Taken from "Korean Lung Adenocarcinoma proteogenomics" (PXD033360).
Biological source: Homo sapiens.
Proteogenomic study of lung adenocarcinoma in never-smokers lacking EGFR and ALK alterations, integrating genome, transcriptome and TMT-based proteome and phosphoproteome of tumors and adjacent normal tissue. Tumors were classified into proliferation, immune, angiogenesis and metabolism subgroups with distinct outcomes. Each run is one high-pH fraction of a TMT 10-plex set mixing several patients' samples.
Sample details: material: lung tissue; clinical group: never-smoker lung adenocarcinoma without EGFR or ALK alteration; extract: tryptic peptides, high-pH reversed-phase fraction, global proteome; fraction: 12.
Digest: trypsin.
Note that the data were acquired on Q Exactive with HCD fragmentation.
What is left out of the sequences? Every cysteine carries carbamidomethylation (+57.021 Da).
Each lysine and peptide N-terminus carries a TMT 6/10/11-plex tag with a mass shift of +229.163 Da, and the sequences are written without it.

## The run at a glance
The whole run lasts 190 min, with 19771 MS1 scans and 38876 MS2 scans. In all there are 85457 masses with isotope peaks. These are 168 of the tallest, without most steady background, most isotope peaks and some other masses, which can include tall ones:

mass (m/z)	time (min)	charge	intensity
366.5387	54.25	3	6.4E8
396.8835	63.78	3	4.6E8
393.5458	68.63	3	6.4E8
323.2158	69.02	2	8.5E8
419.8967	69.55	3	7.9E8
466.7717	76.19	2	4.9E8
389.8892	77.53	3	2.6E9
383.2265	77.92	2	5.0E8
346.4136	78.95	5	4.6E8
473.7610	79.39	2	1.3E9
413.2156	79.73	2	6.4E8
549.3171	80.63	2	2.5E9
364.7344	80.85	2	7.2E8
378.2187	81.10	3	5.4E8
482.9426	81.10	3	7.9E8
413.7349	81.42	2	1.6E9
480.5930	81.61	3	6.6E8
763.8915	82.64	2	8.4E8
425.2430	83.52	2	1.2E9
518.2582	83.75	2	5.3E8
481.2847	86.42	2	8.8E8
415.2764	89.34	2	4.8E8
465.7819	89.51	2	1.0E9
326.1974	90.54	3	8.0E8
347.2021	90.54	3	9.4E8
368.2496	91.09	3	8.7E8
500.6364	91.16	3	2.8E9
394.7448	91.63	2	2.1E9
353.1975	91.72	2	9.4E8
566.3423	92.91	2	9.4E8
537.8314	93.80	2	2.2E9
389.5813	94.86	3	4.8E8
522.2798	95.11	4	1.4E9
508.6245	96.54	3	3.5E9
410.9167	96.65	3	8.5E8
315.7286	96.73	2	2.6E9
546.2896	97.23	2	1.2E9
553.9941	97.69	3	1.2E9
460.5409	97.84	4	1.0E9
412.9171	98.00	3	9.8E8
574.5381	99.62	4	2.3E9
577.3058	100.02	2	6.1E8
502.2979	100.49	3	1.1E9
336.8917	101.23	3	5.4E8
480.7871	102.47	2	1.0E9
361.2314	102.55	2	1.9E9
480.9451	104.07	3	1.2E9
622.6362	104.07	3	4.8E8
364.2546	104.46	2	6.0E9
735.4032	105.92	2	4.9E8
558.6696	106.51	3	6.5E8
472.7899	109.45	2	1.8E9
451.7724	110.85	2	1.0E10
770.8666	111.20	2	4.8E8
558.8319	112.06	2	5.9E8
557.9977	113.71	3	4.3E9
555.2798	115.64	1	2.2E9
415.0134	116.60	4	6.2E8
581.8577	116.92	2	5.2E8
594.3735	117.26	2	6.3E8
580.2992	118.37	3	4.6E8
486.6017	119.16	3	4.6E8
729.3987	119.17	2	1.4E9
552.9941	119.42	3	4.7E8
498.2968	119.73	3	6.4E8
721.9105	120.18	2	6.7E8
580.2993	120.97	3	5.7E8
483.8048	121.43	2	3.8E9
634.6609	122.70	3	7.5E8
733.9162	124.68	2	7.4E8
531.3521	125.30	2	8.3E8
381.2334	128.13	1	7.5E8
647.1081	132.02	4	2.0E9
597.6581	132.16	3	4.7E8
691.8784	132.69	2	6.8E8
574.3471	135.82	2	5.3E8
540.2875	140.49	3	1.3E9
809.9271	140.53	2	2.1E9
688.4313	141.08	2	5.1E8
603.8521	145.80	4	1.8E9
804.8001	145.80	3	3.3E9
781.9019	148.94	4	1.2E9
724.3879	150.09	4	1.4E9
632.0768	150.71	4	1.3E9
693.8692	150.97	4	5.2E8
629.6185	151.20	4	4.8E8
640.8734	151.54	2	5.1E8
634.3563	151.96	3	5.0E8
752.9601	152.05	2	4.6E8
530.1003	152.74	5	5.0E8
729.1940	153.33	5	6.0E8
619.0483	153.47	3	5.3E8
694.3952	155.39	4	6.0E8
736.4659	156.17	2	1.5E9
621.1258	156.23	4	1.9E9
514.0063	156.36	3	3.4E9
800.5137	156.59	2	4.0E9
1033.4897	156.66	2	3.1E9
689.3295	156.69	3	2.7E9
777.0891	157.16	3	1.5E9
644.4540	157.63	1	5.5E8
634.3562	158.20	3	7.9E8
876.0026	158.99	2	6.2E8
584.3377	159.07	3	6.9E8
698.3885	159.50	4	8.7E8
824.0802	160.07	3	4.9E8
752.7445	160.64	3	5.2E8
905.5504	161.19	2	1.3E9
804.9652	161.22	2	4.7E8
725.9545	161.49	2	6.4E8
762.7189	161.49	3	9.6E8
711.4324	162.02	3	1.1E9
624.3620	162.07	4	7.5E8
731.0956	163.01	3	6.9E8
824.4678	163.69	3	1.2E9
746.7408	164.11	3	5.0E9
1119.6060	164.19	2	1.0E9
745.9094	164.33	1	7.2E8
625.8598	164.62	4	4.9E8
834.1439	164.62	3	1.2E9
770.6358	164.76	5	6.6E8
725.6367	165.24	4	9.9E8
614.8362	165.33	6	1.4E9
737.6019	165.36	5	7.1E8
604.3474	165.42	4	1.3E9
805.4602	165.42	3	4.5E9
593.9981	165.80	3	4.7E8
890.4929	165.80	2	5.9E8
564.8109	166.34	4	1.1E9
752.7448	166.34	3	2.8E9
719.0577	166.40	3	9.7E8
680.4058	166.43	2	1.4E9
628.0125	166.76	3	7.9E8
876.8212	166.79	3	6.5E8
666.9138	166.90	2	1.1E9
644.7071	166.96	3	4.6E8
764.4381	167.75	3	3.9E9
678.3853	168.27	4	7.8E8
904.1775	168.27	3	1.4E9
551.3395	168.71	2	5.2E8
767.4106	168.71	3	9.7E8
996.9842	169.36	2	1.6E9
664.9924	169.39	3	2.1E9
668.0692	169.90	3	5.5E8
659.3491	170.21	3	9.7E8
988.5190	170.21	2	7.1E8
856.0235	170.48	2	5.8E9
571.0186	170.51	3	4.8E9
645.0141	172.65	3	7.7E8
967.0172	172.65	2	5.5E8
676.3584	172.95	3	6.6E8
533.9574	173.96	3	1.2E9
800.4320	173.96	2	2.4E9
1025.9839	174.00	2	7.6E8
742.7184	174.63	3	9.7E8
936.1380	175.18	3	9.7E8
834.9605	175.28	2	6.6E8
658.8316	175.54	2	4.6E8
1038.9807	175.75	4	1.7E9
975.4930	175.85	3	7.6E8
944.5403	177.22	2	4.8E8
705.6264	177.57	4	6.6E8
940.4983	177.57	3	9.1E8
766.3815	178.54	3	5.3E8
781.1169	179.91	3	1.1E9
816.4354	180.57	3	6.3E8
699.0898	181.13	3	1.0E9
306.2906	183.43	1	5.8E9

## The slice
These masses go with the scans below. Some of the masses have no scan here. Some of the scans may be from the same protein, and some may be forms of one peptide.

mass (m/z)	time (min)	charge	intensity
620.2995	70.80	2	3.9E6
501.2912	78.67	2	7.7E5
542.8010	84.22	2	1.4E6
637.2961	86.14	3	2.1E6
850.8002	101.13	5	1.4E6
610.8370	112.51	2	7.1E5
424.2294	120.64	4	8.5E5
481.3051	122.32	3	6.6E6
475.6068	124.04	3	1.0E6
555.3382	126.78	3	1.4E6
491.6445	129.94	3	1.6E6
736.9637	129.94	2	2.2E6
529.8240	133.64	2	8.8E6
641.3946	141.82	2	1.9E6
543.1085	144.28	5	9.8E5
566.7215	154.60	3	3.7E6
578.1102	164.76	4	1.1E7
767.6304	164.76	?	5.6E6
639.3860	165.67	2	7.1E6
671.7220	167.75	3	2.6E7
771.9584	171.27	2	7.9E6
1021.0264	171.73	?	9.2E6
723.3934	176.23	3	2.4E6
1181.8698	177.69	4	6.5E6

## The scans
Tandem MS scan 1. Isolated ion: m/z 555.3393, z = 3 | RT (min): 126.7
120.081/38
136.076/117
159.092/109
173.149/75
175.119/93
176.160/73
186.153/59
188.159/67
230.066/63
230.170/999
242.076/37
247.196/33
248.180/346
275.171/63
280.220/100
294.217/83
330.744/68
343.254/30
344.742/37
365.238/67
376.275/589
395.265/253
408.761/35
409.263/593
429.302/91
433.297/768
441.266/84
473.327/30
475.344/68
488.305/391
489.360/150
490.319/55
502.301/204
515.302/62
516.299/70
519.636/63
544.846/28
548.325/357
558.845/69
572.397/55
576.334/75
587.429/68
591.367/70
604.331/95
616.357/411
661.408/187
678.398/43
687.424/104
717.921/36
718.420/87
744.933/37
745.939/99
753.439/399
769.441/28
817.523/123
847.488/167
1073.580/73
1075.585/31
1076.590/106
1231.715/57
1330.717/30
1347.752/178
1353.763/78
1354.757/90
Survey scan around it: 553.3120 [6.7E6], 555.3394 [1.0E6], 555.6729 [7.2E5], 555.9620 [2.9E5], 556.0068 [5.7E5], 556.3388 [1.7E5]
Fragment matches:
376.28 → y1
433.30 → y2
548.33 → y3
661.41 → y4
847.49 → y5
587.43 → b1
294.22 → b1++
344.74 → b2++
817.52 → b3
409.26 → b3++
502.30 → b4++
558.85 → b5++
1231.72 → b6
616.36 → b6++
159.09 → imm(W)
230.17 → intact tag
First choice: KTEWLDGK [secure, 99%]
Protein: Peptidyl-prolyl cis-trans isomerase A (PPIA, P62937) (or a close relative)

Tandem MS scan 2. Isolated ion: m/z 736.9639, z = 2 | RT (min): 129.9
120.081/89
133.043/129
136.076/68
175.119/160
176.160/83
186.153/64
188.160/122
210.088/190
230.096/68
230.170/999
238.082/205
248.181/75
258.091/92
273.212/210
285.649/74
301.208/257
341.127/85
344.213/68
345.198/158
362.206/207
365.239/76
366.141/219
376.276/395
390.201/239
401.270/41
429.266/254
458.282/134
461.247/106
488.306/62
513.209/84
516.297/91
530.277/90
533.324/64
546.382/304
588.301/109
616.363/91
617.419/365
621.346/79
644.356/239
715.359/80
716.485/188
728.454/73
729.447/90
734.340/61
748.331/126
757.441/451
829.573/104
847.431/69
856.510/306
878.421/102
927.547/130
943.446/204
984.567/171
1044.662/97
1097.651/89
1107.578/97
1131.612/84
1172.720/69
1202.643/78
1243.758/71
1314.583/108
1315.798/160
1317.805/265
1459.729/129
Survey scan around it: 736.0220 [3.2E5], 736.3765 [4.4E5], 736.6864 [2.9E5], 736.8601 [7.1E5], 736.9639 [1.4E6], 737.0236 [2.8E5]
Fragment matches:
376.28 → y1
546.38 → y3
617.42 → y4
716.49 → y5
829.57 → y6
1044.66 → y8
1172.72 → y9
301.21 → b1
429.27 → b2
516.30 → b3
644.36 → b4
757.44 → b5
856.51 → b6
927.55 → b7
984.57 → b8
1097.65 → b9
273.21 → a1
401.27 → a2
488.31 → a3
616.36 → a4
729.45 → a5
728.45 → prec-NH3++
230.17 → intact tag
First choice: AQSQLVAGIK [secure, 99%]
Protein: Cystatin-M (CST6, Q15828)

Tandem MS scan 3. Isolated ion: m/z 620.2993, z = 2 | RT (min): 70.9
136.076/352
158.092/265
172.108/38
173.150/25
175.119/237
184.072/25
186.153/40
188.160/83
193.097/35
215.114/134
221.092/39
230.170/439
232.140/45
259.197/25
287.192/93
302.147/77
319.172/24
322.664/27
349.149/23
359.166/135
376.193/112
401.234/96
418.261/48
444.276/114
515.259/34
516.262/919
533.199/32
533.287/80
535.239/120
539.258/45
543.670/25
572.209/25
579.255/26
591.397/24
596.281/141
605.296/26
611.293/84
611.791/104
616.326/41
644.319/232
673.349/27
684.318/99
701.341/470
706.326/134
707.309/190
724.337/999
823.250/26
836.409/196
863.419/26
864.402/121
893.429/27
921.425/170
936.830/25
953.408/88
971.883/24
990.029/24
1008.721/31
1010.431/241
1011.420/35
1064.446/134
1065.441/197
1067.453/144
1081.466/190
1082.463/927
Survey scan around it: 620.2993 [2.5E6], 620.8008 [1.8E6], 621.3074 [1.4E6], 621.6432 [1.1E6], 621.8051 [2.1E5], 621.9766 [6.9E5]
Fragment matches:
175.12 → y1
232.14 → y2
319.17 → y3
376.19 → y4
539.26 → y5
596.28 → y6
724.34 → y7
953.41 → y10
287.19 → b1
401.23 → b3
516.26 → b4
644.32 → b5
701.34 → b6
864.40 → b7
921.43 → b8
158.09 → y1-NH3
215.11 → y2-NH3
302.15 → y3-NH3
359.17 → y4-NH3
579.26 → y6-NH3
706.33 → y7-H2O
707.31 → y7-NH3
684.32 → b6-NH3
259.20 → a1
616.33 → a5
673.35 → a6
836.41 → a7
893.43 → a8
611.29 → prec-H2O++
611.79 → prec-NH3++
193.10 → int. GY-CO
221.09 → int. GY
349.15 → int. QGY
136.08 → imm(Y)
230.17 → intact tag
First choice: GGGDQGYGSGR [secure, 99%]
Protein: RNA-binding protein 3 (RBM3, P98179)

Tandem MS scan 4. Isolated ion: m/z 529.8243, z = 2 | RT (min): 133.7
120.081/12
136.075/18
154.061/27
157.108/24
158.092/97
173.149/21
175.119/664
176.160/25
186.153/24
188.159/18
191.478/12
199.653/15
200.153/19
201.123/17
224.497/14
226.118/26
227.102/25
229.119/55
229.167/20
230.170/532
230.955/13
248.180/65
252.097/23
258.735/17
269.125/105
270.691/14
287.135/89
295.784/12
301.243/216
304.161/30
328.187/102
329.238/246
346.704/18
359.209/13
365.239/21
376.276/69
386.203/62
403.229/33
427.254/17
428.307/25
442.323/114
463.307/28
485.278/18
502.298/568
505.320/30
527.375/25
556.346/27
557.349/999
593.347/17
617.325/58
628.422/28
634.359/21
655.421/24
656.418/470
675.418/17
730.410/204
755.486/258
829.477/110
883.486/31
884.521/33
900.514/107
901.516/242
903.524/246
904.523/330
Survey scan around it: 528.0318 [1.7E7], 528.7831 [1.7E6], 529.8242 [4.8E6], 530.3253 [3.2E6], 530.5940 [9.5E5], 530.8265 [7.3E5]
Fragment matches:
175.12 → y1
304.16 → y2
403.23 → y3
502.30 → y4
617.33 → y5
730.41 → y6
329.24 → b1
442.32 → b2
557.35 → b3
656.42 → b4
755.49 → b5
884.52 → b6
157.11 → y1-H2O
158.09 → y1-NH3
287.14 → y2-NH3
386.20 → y3-NH3
301.24 → a1
628.42 → a4
201.12 → int. LD-CO
229.12 → int. LD
328.19 → int. LDV
427.25 → int. LDVV
230.17 → intact tag
First choice: VLDVVER [secure, 99%]
Protein: Laminin subunit beta-2 (LAMB2, P55268) (or a close relative)

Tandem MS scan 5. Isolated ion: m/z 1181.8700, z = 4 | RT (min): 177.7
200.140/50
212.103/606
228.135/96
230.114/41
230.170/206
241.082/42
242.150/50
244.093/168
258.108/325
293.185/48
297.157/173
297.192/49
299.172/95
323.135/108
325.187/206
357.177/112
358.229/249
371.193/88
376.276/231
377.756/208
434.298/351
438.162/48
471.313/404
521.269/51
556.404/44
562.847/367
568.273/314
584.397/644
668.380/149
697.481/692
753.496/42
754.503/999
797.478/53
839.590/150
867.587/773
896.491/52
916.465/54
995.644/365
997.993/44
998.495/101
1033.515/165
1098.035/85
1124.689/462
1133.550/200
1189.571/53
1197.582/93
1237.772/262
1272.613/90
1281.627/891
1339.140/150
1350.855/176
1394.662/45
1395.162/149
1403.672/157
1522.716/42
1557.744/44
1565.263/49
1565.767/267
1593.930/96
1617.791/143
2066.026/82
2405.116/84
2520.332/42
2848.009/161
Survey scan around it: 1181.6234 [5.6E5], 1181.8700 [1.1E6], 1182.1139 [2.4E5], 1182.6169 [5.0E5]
Fragment matches:
376.28 → y1
668.38 → y3
896.49 → y5
1617.79 → y10
916.47 → y12++
997.99 → y13++
2066.03 → y14
1033.52 → y14++
1098.04 → y15++
1133.55 → y16++
1197.58 → y17++
1281.63 → y19++
1339.14 → y20++
1565.26 → y24++
358.23 → b1
471.31 → b2
584.40 → b3
697.48 → b4
754.50 → b5
867.59 → b6
995.64 → b7
1124.69 → b8
1237.77 → b9
1350.86 → b10
1593.93 → b12
1272.61 → y19-H2O++
1394.66 → y21-NH3++
556.40 → a3
839.59 → a6
200.14 → int. LN-CO
212.10 → int. PN
228.14 → int. LN
230.11 → int. QE-CO
242.15 → int. IQ
244.09 → int. NE
258.11 → int. QE
297.16 → int. PAQ
299.17 → int. GIQ
325.19 → int. PNI
357.18 → int. LNE
371.19 → int. IQE
568.27 → int. PNIQD
230.17 → intact tag
998.50 → y13++ isotope
1395.16 → y21-NH3++ isotope
1565.77 → y24++ isotope
First choice: QILLGIQELLNEPNIQDPAQAEAYTIYCQNRVEYEK with an M+2 precursor [probable, 95%]
Protein: SUMO-conjugating enzyme UBC9 (UBE2I, P63279)

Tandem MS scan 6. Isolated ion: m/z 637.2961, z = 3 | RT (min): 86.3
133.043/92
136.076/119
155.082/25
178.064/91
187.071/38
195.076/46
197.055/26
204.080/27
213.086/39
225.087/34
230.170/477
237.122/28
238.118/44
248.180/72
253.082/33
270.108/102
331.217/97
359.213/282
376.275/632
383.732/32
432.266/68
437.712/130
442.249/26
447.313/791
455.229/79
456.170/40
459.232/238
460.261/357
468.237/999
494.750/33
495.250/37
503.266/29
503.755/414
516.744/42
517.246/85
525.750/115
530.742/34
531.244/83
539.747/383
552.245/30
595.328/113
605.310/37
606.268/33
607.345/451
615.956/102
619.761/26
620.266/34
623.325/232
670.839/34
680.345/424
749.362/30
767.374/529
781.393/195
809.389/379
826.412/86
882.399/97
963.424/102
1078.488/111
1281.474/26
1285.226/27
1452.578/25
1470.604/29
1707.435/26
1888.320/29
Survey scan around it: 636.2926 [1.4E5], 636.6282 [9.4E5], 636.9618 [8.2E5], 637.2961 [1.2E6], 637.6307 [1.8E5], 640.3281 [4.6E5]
Fragment matches: no ion series assigned
First choice: unknown

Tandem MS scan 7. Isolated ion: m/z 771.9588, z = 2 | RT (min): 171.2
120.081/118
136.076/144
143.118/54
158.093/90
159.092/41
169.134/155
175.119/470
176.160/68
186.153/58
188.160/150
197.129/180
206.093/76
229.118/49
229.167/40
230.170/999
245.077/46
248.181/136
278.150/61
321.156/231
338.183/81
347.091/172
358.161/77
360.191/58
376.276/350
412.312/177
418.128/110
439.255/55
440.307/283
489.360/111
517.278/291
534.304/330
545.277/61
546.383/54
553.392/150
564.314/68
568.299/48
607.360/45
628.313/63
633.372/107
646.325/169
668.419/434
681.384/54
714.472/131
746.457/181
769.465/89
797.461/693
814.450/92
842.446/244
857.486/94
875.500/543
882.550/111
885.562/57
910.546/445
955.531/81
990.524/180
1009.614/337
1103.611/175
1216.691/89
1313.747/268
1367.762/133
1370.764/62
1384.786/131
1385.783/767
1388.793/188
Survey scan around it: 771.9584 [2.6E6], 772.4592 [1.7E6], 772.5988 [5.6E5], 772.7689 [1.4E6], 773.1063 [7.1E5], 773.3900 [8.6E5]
Fragment matches:
175.12 → y1
338.18 → y2
534.30 → y4
633.37 → y5
746.46 → y6
875.50 → y7
990.52 → y8
1103.61 → y9
1216.69 → y10
440.31 → b2
553.39 → b3
668.42 → b4
797.46 → b5
910.55 → b6
1009.61 → b7
158.09 → y1-NH3
321.16 → y2-NH3
517.28 → y4-NH3
857.49 → y7-H2O
412.31 → a2
769.47 → a5
882.55 → a6
169.13 → int. VP-CO
197.13 → int. VP
229.12 → int. LD
245.08 → int. DE
358.16 → int. LDE
360.19 → int. PVY
439.26 → int. EIVP
136.08 → imm(Y)
230.17 → intact tag
First choice: PLLDEIVPVYR [secure, 99%]
Protein: Golgi resident protein GCP60 (ACBD3, Q9H3P7)

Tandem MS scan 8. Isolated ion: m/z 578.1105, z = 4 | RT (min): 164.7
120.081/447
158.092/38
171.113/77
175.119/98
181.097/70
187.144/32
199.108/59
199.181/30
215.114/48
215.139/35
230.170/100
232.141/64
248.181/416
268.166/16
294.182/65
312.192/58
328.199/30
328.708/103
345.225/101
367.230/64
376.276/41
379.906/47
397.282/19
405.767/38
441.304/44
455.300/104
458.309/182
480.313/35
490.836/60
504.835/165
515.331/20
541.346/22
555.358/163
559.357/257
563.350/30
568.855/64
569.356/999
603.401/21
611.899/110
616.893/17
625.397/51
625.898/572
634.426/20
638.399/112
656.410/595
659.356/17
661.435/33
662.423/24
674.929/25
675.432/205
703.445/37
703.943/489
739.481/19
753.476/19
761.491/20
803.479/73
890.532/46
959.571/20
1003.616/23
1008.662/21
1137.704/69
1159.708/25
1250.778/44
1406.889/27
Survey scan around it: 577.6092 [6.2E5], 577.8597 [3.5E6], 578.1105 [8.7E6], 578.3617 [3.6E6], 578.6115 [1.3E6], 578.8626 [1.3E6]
Fragment matches: no ion series assigned
First choice: no confident match

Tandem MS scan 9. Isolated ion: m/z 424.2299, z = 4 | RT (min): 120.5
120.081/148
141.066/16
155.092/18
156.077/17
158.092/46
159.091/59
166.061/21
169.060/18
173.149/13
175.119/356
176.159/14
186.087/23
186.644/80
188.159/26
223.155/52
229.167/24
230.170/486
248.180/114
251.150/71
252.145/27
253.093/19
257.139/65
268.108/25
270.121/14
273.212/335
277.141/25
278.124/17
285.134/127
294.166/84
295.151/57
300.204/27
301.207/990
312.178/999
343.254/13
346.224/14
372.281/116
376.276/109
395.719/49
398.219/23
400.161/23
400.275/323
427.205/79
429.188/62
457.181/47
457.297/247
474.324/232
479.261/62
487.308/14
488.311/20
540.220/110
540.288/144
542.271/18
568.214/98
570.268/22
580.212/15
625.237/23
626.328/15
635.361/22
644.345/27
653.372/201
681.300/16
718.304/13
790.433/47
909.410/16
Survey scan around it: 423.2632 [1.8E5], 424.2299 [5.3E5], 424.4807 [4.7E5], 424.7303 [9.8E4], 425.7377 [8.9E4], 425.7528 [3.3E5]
Fragment matches:
175.12 → y1
312.18 → y2
427.21 → y3
540.29 → y4
653.37 → y5
790.43 → y6
395.72 → y6++
301.21 → b1
400.28 → b2
457.30 → b3
158.09 → y1-NH3
294.17 → y2-H2O
295.15 → y2-NH3
635.36 → y5-H2O
273.21 → a1
372.28 → a2
186.09 → int. GQ
223.16 → int. HL-CO
251.15 → int. HL
253.09 → int. DH
257.14 → int. FH-CO
285.13 → int. FH
398.22 → int. FHL
400.16 → int. DFH
457.18 → int. GDFH
479.26 → int. HLLD
120.08 → imm(F)
230.17 → intact tag
First choice: AVGQGDFHLLDHR [secure, 99%]
Protein: Protein SCO2 homolog, mitochondrial (SCO2, O43819)

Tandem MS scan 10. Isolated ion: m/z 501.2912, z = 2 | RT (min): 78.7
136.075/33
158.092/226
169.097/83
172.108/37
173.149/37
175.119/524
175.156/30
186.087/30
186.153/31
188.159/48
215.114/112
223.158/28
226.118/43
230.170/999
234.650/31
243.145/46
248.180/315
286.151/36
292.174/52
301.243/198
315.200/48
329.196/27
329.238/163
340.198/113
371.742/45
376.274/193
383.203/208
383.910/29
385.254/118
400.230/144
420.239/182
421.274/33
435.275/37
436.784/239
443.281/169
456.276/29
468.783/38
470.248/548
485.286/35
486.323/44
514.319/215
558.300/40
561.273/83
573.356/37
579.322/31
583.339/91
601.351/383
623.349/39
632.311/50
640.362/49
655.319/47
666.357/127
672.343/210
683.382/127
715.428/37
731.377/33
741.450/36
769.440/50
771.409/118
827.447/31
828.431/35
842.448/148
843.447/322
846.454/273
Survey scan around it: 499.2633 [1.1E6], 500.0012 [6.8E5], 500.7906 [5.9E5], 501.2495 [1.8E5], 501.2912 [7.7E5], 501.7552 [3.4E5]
Fragment matches:
175.12 → y1
400.23 → y4
558.30 → y6
672.34 → y7
329.24 → b1
443.28 → b2
514.32 → b3
601.35 → b4
769.44 → b6
158.09 → y1-NH3
215.11 → y2-NH3
286.15 → y3-NH3
383.20 → y4-NH3
655.32 → y7-NH3
583.34 → b4-H2O
301.24 → a1
486.32 → a3
573.36 → a4
741.45 → a6
226.12 → int. PAG
230.17 → intact tag
First choice: VNASPAGR with an M+1 precursor [secure, 99%]
Protein: Zinc finger protein 276 (ZNF276, Q8N554)

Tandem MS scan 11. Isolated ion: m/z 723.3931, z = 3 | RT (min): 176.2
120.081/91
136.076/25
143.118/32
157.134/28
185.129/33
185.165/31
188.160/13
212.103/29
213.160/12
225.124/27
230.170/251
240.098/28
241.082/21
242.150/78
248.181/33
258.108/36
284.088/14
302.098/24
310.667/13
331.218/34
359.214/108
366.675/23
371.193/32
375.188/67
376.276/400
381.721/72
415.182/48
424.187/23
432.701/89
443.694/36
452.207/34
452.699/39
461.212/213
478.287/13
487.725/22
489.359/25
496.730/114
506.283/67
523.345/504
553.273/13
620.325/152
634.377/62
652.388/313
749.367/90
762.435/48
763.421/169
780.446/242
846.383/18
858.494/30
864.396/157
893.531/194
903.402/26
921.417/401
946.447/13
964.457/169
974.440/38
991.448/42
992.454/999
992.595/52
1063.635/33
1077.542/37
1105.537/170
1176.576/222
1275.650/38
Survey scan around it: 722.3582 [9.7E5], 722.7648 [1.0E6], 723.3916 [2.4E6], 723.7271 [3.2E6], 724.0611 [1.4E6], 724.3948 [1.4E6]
Fragment matches:
376.28 → y1
523.35 → y2
652.39 → y3
780.45 → y4
893.53 → y5
992.60 → y6
1063.64 → y7
359.21 → b1
506.28 → b2
620.33 → b3
749.37 → b4
864.40 → b5
921.42 → b6
992.45 → b7
1105.54 → b8
1176.58 → b9
1275.65 → b10
634.38 → y3-H2O
762.44 → y4-H2O
763.42 → y4-NH3
846.38 → b5-H2O
903.40 → b6-H2O
974.44 → b7-H2O
331.22 → a1
478.29 → a2
964.46 → a7
1077.54 → a8
157.13 → int. AL-CO
185.13 → int. AL
185.17 → int. VL-CO
213.16 → int. VL
242.15 → int. LQ
258.11 → int. QQ(deam)
284.09 → int. EDG-H2O
302.10 → int. EDG
371.19 → int. LQQ(deam)
120.08 → imm(F)
230.17 → intact tag
First choice: EFNEDGALAVLQQ(deam)FK [secure, 99%]
Protein: Heterogeneous nuclear ribonucleoprotein Q (SYNCRIP, O60506)

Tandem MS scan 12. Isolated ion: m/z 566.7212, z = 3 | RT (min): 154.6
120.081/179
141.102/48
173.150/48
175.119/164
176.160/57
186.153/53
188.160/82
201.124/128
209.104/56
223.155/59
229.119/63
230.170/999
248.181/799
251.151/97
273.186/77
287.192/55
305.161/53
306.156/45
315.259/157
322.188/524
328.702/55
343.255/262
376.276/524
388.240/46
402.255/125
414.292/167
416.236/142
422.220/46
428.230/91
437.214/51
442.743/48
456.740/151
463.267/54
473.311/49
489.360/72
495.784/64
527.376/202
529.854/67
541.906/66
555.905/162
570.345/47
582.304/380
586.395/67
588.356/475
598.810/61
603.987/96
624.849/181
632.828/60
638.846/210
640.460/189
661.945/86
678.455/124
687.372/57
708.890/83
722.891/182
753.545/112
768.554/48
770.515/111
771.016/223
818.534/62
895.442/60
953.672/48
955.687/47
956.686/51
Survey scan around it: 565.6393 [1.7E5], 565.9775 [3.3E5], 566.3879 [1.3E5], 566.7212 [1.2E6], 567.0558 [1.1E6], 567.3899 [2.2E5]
Fragment matches:
376.28 → y1
588.36 → y3
473.31 → y4++
529.85 → y5++
586.40 → y6++
678.46 → y8++
343.26 → b1
414.29 → b2
527.38 → b3
640.46 → b4
753.55 → b5
555.91 → b6++
661.95 → b8++
570.35 → y3-H2O
315.26 → a1
230.17 → intact tag
First choice: IALLLKPDK [secure, 99%]
Protein: Retinol-binding protein 5 (RBP5, P82980)

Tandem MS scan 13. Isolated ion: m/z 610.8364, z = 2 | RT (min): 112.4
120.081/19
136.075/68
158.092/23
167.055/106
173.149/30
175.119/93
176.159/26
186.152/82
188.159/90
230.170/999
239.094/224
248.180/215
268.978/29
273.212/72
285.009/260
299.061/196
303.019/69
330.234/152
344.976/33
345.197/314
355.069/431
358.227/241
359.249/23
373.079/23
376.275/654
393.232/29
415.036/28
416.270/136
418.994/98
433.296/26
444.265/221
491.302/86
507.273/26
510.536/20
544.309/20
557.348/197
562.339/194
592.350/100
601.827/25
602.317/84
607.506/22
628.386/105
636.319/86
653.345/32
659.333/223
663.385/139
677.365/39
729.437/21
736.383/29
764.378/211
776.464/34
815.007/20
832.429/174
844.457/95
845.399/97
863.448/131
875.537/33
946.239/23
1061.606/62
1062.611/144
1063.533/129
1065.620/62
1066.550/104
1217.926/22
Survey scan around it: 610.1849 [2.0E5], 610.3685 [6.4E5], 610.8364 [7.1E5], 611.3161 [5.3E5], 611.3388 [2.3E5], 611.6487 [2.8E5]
Fragment matches: no ion series assigned
First choice: no reliable match

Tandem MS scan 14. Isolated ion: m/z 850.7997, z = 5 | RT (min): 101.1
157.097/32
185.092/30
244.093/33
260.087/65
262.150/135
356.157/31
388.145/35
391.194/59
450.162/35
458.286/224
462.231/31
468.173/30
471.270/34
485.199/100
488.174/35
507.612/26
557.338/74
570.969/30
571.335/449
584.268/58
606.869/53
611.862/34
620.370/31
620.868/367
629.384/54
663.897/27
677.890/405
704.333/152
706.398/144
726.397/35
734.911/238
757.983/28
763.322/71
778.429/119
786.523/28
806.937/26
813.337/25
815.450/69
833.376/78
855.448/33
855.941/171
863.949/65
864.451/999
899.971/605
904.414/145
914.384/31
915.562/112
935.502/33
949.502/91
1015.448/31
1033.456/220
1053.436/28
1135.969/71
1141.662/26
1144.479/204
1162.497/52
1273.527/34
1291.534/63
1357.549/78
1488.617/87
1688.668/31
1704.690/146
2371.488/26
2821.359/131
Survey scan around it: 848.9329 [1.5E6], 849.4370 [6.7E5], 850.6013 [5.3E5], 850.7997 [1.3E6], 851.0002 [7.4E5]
Fragment matches:
262.15 → y2
391.19 → y3
462.23 → y4
704.33 → y6
833.38 → y7
904.41 → y8
1033.46 → y9
1162.50 → y10
1291.53 → y11
786.52 → b3
915.56 → b4
458.29 → b4++
1141.66 → b6
571.34 → b6++
620.87 → b7++
677.89 → b8++
706.40 → b9++
734.91 → b10++
778.43 → b11++
806.94 → b12++
864.45 → b13++
899.97 → b14++
949.50 → b15++
1015.45 → y9-H2O
1144.48 → y10-H2O
1273.53 → y11-H2O
1488.62 → y13-CH4SO
1704.69 → y15-CH4SO
611.86 → b7-H2O++
726.40 → b10-NH3++
855.45 → b13-H2O++
855.94 → b13-NH3++
157.10 → int. PS-CO
185.09 → int. PS
244.09 → int. NE
260.09 → int. SGD
356.16 → int. PSGN
388.15 → int. SGNE
485.20 → int. PSGNE
584.27 → int. PSGNEV
First choice: AKQEPEVNGGSGDAVPSGNEVSENM(ox)EEEAENQAESR with an M+1 precursor [favoured, 65%]; AKQEPEVNGGSGDAVP(ox)SGNEVSENMEEEAENQAESR with an M+1 precursor [outside chance, 30%]
Protein: Nuclear autoantigenic sperm protein (NASP, P49321)

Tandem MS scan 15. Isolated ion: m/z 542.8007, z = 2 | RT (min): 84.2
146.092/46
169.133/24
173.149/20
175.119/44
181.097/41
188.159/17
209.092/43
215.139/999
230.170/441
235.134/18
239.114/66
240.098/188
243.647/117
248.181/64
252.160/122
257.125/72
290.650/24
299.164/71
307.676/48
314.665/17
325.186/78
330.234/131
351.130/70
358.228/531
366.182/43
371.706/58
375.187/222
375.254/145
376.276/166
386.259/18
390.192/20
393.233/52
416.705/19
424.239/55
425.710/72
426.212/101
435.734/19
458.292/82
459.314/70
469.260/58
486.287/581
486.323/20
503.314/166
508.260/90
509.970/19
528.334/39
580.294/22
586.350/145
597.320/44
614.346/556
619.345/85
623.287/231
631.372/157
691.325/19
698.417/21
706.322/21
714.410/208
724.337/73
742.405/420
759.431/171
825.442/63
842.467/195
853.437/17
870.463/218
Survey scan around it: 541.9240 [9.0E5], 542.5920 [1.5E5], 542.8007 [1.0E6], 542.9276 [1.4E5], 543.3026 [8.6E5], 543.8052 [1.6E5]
Fragment matches:
215.14 → y2
358.23 → b1
486.29 → b2
614.35 → b3
742.41 → b4
870.46 → b5
325.19 → y3-H2O
469.26 → b2-NH3
597.32 → b3-NH3
853.44 → b5-NH3
330.23 → a1
458.29 → a2
586.35 → a3
714.41 → a4
842.47 → a5
257.13 → int. QQ
230.17 → intact tag
First choice: QQQQQPV [probable, 90%]
Protein: DNA-directed RNA polymerase I subunit RPA34 (POLR1G, O15446)

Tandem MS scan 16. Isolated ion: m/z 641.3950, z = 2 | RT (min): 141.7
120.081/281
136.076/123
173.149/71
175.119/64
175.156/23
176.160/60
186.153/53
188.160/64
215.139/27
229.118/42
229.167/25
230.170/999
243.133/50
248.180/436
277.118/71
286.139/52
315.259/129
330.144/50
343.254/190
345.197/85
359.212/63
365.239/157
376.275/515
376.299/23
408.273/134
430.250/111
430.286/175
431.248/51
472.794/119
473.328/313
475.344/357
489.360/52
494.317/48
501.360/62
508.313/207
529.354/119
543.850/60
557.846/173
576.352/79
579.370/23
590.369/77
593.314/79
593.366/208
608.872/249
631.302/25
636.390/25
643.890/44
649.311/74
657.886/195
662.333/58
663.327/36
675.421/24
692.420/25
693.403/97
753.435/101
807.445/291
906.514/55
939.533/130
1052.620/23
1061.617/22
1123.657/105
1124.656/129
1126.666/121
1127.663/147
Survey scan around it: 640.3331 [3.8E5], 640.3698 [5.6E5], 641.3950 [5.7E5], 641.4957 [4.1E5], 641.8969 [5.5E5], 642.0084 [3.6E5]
Fragment matches:
376.28 → y1
475.34 → y2
590.37 → y3
753.44 → y4
939.53 → y6
343.25 → b1
430.29 → b2
529.35 → b3
692.42 → b4
807.45 → b5
906.51 → b6
315.26 → a1
501.36 → a3
136.08 → imm(Y)
230.17 → intact tag
First choice: LSVYDVK [secure, 99%]
Protein: Inositol polyphosphate-4-phosphatase type I A (INPP4A, Q96PE3)

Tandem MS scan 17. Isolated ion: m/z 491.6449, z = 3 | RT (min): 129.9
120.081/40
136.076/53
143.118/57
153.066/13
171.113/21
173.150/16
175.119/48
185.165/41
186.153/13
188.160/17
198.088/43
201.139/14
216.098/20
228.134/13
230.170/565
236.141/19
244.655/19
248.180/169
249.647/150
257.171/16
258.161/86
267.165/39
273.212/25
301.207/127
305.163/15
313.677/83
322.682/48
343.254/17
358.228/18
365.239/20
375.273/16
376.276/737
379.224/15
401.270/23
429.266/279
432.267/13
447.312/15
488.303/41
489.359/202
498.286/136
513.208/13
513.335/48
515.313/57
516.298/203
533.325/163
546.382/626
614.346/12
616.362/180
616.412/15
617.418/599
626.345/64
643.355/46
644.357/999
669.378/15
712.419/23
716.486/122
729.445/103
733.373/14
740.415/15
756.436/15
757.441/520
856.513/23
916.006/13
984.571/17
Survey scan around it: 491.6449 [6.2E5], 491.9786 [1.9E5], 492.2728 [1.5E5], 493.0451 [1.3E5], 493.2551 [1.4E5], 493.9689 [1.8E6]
Same neutral mass as scan 2, at another charge and at about the same time. Recurring here: that scan's b4, b5, b6, b8, y1, y3, y4 and y5.
Fragment matches:
376.28 → y1
489.36 → y2
546.38 → y3
617.42 → y4
716.49 → y5
301.21 → b1
429.27 → b2
516.30 → b3
644.36 → b4
757.44 → b5
856.51 → b6
984.57 → b8
498.29 → b3-H2O
626.35 → b4-H2O
740.42 → b5-NH3
273.21 → a1
401.27 → a2
488.30 → a3
616.36 → a4
729.45 → a5
143.12 → int. VA-CO
171.11 → int. VA
198.09 → int. QS-H2O
216.10 → int. QS
228.13 → int. VAG
230.17 → intact tag
First choice: AQSQLVAGIK [secure, 99%]
Protein: Cystatin-M (CST6, Q15828)

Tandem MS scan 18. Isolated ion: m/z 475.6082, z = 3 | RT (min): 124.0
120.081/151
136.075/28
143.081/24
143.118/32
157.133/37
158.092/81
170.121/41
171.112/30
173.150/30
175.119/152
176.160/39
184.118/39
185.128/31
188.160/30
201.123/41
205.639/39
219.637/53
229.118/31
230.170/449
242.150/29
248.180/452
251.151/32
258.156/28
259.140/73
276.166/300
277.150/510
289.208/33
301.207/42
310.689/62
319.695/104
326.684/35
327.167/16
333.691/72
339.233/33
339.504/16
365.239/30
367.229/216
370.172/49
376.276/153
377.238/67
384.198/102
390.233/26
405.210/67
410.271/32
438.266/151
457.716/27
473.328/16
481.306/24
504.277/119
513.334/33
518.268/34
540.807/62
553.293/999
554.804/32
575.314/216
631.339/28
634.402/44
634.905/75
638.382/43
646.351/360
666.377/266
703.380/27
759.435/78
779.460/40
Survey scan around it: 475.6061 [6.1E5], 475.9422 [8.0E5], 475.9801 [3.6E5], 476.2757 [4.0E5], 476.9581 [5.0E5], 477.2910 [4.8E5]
Fragment matches:
175.12 → y1
276.17 → y2
405.21 → y3
504.28 → y4
575.31 → y5
646.35 → y6
759.44 → y7
367.23 → b1
184.12 → b1++
438.27 → b2
219.64 → b2++
553.29 → b3
277.15 → b3++
666.38 → b4
333.69 → b4++
779.46 → b5
390.23 → b5++
158.09 → y1-NH3
258.16 → y2-H2O
259.14 → y2-NH3
339.23 → a1
410.27 → a2
638.38 → a4
143.08 → int. AA
143.12 → int. AV-CO
157.13 → int. LA-CO
171.11 → int. AV
185.13 → int. LA
201.12 → int. DI-CO
229.12 → int. DI
242.15 → int. AAV
230.17 → intact tag
First choice: HADILAAVETR [secure, 99%]
Protein: F-box only protein 28 (FBXO28, Q9NVF7)

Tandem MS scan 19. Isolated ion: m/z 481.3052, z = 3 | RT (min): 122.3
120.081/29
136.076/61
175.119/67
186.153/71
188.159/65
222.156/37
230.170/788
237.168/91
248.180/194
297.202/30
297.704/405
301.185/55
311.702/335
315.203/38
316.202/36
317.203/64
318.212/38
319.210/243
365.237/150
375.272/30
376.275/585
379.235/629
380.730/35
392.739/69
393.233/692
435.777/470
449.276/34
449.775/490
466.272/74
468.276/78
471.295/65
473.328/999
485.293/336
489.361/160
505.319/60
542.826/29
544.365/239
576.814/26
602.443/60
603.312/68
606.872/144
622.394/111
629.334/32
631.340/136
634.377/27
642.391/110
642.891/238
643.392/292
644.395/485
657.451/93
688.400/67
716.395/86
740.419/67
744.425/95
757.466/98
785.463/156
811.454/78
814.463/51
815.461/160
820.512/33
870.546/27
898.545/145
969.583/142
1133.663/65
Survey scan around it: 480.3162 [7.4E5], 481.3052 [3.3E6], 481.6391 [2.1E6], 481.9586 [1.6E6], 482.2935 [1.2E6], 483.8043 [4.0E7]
Fragment matches: no ion series assigned
First choice: none found

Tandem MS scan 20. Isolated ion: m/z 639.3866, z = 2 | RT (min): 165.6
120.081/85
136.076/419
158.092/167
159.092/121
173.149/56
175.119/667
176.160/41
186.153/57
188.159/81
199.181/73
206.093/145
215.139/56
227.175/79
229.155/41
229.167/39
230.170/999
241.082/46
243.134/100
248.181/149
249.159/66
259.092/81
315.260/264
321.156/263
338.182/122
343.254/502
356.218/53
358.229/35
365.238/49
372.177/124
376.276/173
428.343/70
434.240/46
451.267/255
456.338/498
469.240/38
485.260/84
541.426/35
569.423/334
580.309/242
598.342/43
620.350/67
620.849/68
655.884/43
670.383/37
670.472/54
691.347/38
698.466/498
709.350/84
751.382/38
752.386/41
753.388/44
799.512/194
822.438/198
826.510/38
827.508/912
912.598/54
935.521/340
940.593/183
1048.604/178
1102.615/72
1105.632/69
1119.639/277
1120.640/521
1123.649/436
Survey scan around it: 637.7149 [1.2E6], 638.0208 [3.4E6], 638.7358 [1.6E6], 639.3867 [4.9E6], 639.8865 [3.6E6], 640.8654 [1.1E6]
Fragment matches:
175.12 → y1
338.18 → y2
451.27 → y3
580.31 → y4
709.35 → y5
822.44 → y6
935.52 → y7
343.25 → b1
456.34 → b2
569.42 → b3
698.47 → b4
827.51 → b5
940.59 → b6
158.09 → y1-NH3
321.16 → y2-NH3
434.24 → y3-NH3
691.35 → y5-H2O
315.26 → a1
428.34 → a2
541.43 → a3
670.47 → a4
799.51 → a5
912.60 → a6
199.18 → int. LL-CO
215.14 → int. LE-CO
227.18 → int. LL
241.08 → int. EE-H2O
243.13 → int. LE
259.09 → int. EE
356.22 → int. LLE
372.18 → int. LEE
485.26 → int. LLEE
136.08 → imm(Y)
230.17 → intact tag
First choice: LLLEEIYR [secure, 99%]
Protein: RNA 3'-terminal phosphate cyclase-like protein (RCL1, Q9Y2P8)

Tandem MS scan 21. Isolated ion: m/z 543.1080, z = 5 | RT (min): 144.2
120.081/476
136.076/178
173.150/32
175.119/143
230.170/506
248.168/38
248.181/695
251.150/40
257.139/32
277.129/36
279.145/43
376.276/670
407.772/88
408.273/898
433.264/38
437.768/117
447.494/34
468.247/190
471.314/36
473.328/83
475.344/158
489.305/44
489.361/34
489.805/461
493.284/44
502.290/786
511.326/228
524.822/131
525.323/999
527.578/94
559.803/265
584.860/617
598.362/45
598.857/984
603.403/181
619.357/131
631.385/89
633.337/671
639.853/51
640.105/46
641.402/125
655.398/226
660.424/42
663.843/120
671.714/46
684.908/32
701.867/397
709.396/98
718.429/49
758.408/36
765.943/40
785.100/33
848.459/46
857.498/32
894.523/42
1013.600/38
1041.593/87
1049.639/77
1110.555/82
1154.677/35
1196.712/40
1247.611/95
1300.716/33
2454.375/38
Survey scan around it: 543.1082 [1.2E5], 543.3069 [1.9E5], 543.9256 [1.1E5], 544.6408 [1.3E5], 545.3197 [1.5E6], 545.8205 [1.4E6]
Fragment matches:
376.28 → y1
475.34 → y2
603.40 → y4
718.43 → y5
437.77 → y6++
502.29 → y7++
559.80 → y8++
633.34 → y9++
701.87 → y10++
468.25 → y10+++
758.41 → y11++
408.27 → b3++
489.81 → b4++
1049.64 → b5
525.32 → b5++
1196.71 → b6
598.86 → b6++
655.40 → b7++
857.50 → y6-NH3
493.28 → y7-H2O++
251.15 → int. IH
120.08 → imm(F)
136.08 → imm(Y)
230.17 → intact tag
First choice: LKDYAFIHFDERDGAVK [secure, 99%]
Protein: Heterogeneous nuclear ribonucleoprotein Q (SYNCRIP, O60506)

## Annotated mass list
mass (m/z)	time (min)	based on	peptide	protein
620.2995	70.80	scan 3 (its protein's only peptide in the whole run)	GGGDQGYGSGR	RBM3 (rests on one peptide)
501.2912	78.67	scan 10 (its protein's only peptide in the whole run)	VNASPAGR with an M+1 precursor	ZNF276 (rests on one peptide)
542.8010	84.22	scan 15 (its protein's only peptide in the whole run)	QQQQQPV	POLR1G (rests on one peptide)
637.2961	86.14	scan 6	unassigned	-
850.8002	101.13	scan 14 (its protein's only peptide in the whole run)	AKQEPEVNGGSGDAVPSGNEVSENM(ox)EEEAENQAESR with an M+1 precursor (site uncertain)	NASP (rests on one peptide)
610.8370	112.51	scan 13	unassigned	-
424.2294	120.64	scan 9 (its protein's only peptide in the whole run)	AVGQGDFHLLDHR	SCO2 (rests on one peptide)
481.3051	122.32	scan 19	unassigned	-
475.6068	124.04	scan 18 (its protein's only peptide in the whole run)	HADILAAVETR	FBXO28 (rests on one peptide)
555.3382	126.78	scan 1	KTEWLDGK	PPIA (or a close relative)
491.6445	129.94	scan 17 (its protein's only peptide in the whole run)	AQSQLVAGIK	CST6 (rests on one peptide)
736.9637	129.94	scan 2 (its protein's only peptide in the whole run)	AQSQLVAGIK	CST6 (rests on one peptide)
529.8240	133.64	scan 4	VLDVVER	LAMB2 (or a close relative)
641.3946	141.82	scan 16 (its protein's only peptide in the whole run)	LSVYDVK	INPP4A (rests on one peptide)
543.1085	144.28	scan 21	LKDYAFIHFDERDGAVK	SYNCRIP
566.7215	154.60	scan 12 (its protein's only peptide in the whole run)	IALLLKPDK	RBP5 (rests on one peptide)
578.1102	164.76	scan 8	unassigned	-
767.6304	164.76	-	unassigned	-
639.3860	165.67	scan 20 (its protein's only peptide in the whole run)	LLLEEIYR	RCL1 (rests on one peptide)
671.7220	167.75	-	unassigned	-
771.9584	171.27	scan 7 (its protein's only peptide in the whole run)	PLLDEIVPVYR	ACBD3 (rests on one peptide)
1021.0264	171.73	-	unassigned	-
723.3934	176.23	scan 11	EFNEDGALAVLQQ(deam)FK	SYNCRIP
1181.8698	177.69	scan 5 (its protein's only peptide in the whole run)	QILLGIQELLNEPNIQDPAQAEAYTIYCQNRVEYEK with an M+2 precursor	UBE2I (rests on one peptide)

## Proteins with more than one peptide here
- Scans 11 and 21: 2 peptides of Heterogeneous nuclear ribonucleoprotein Q (SYNCRIP, O60506). These scans cover residues 67-81 and 370-386 of its 623 residues.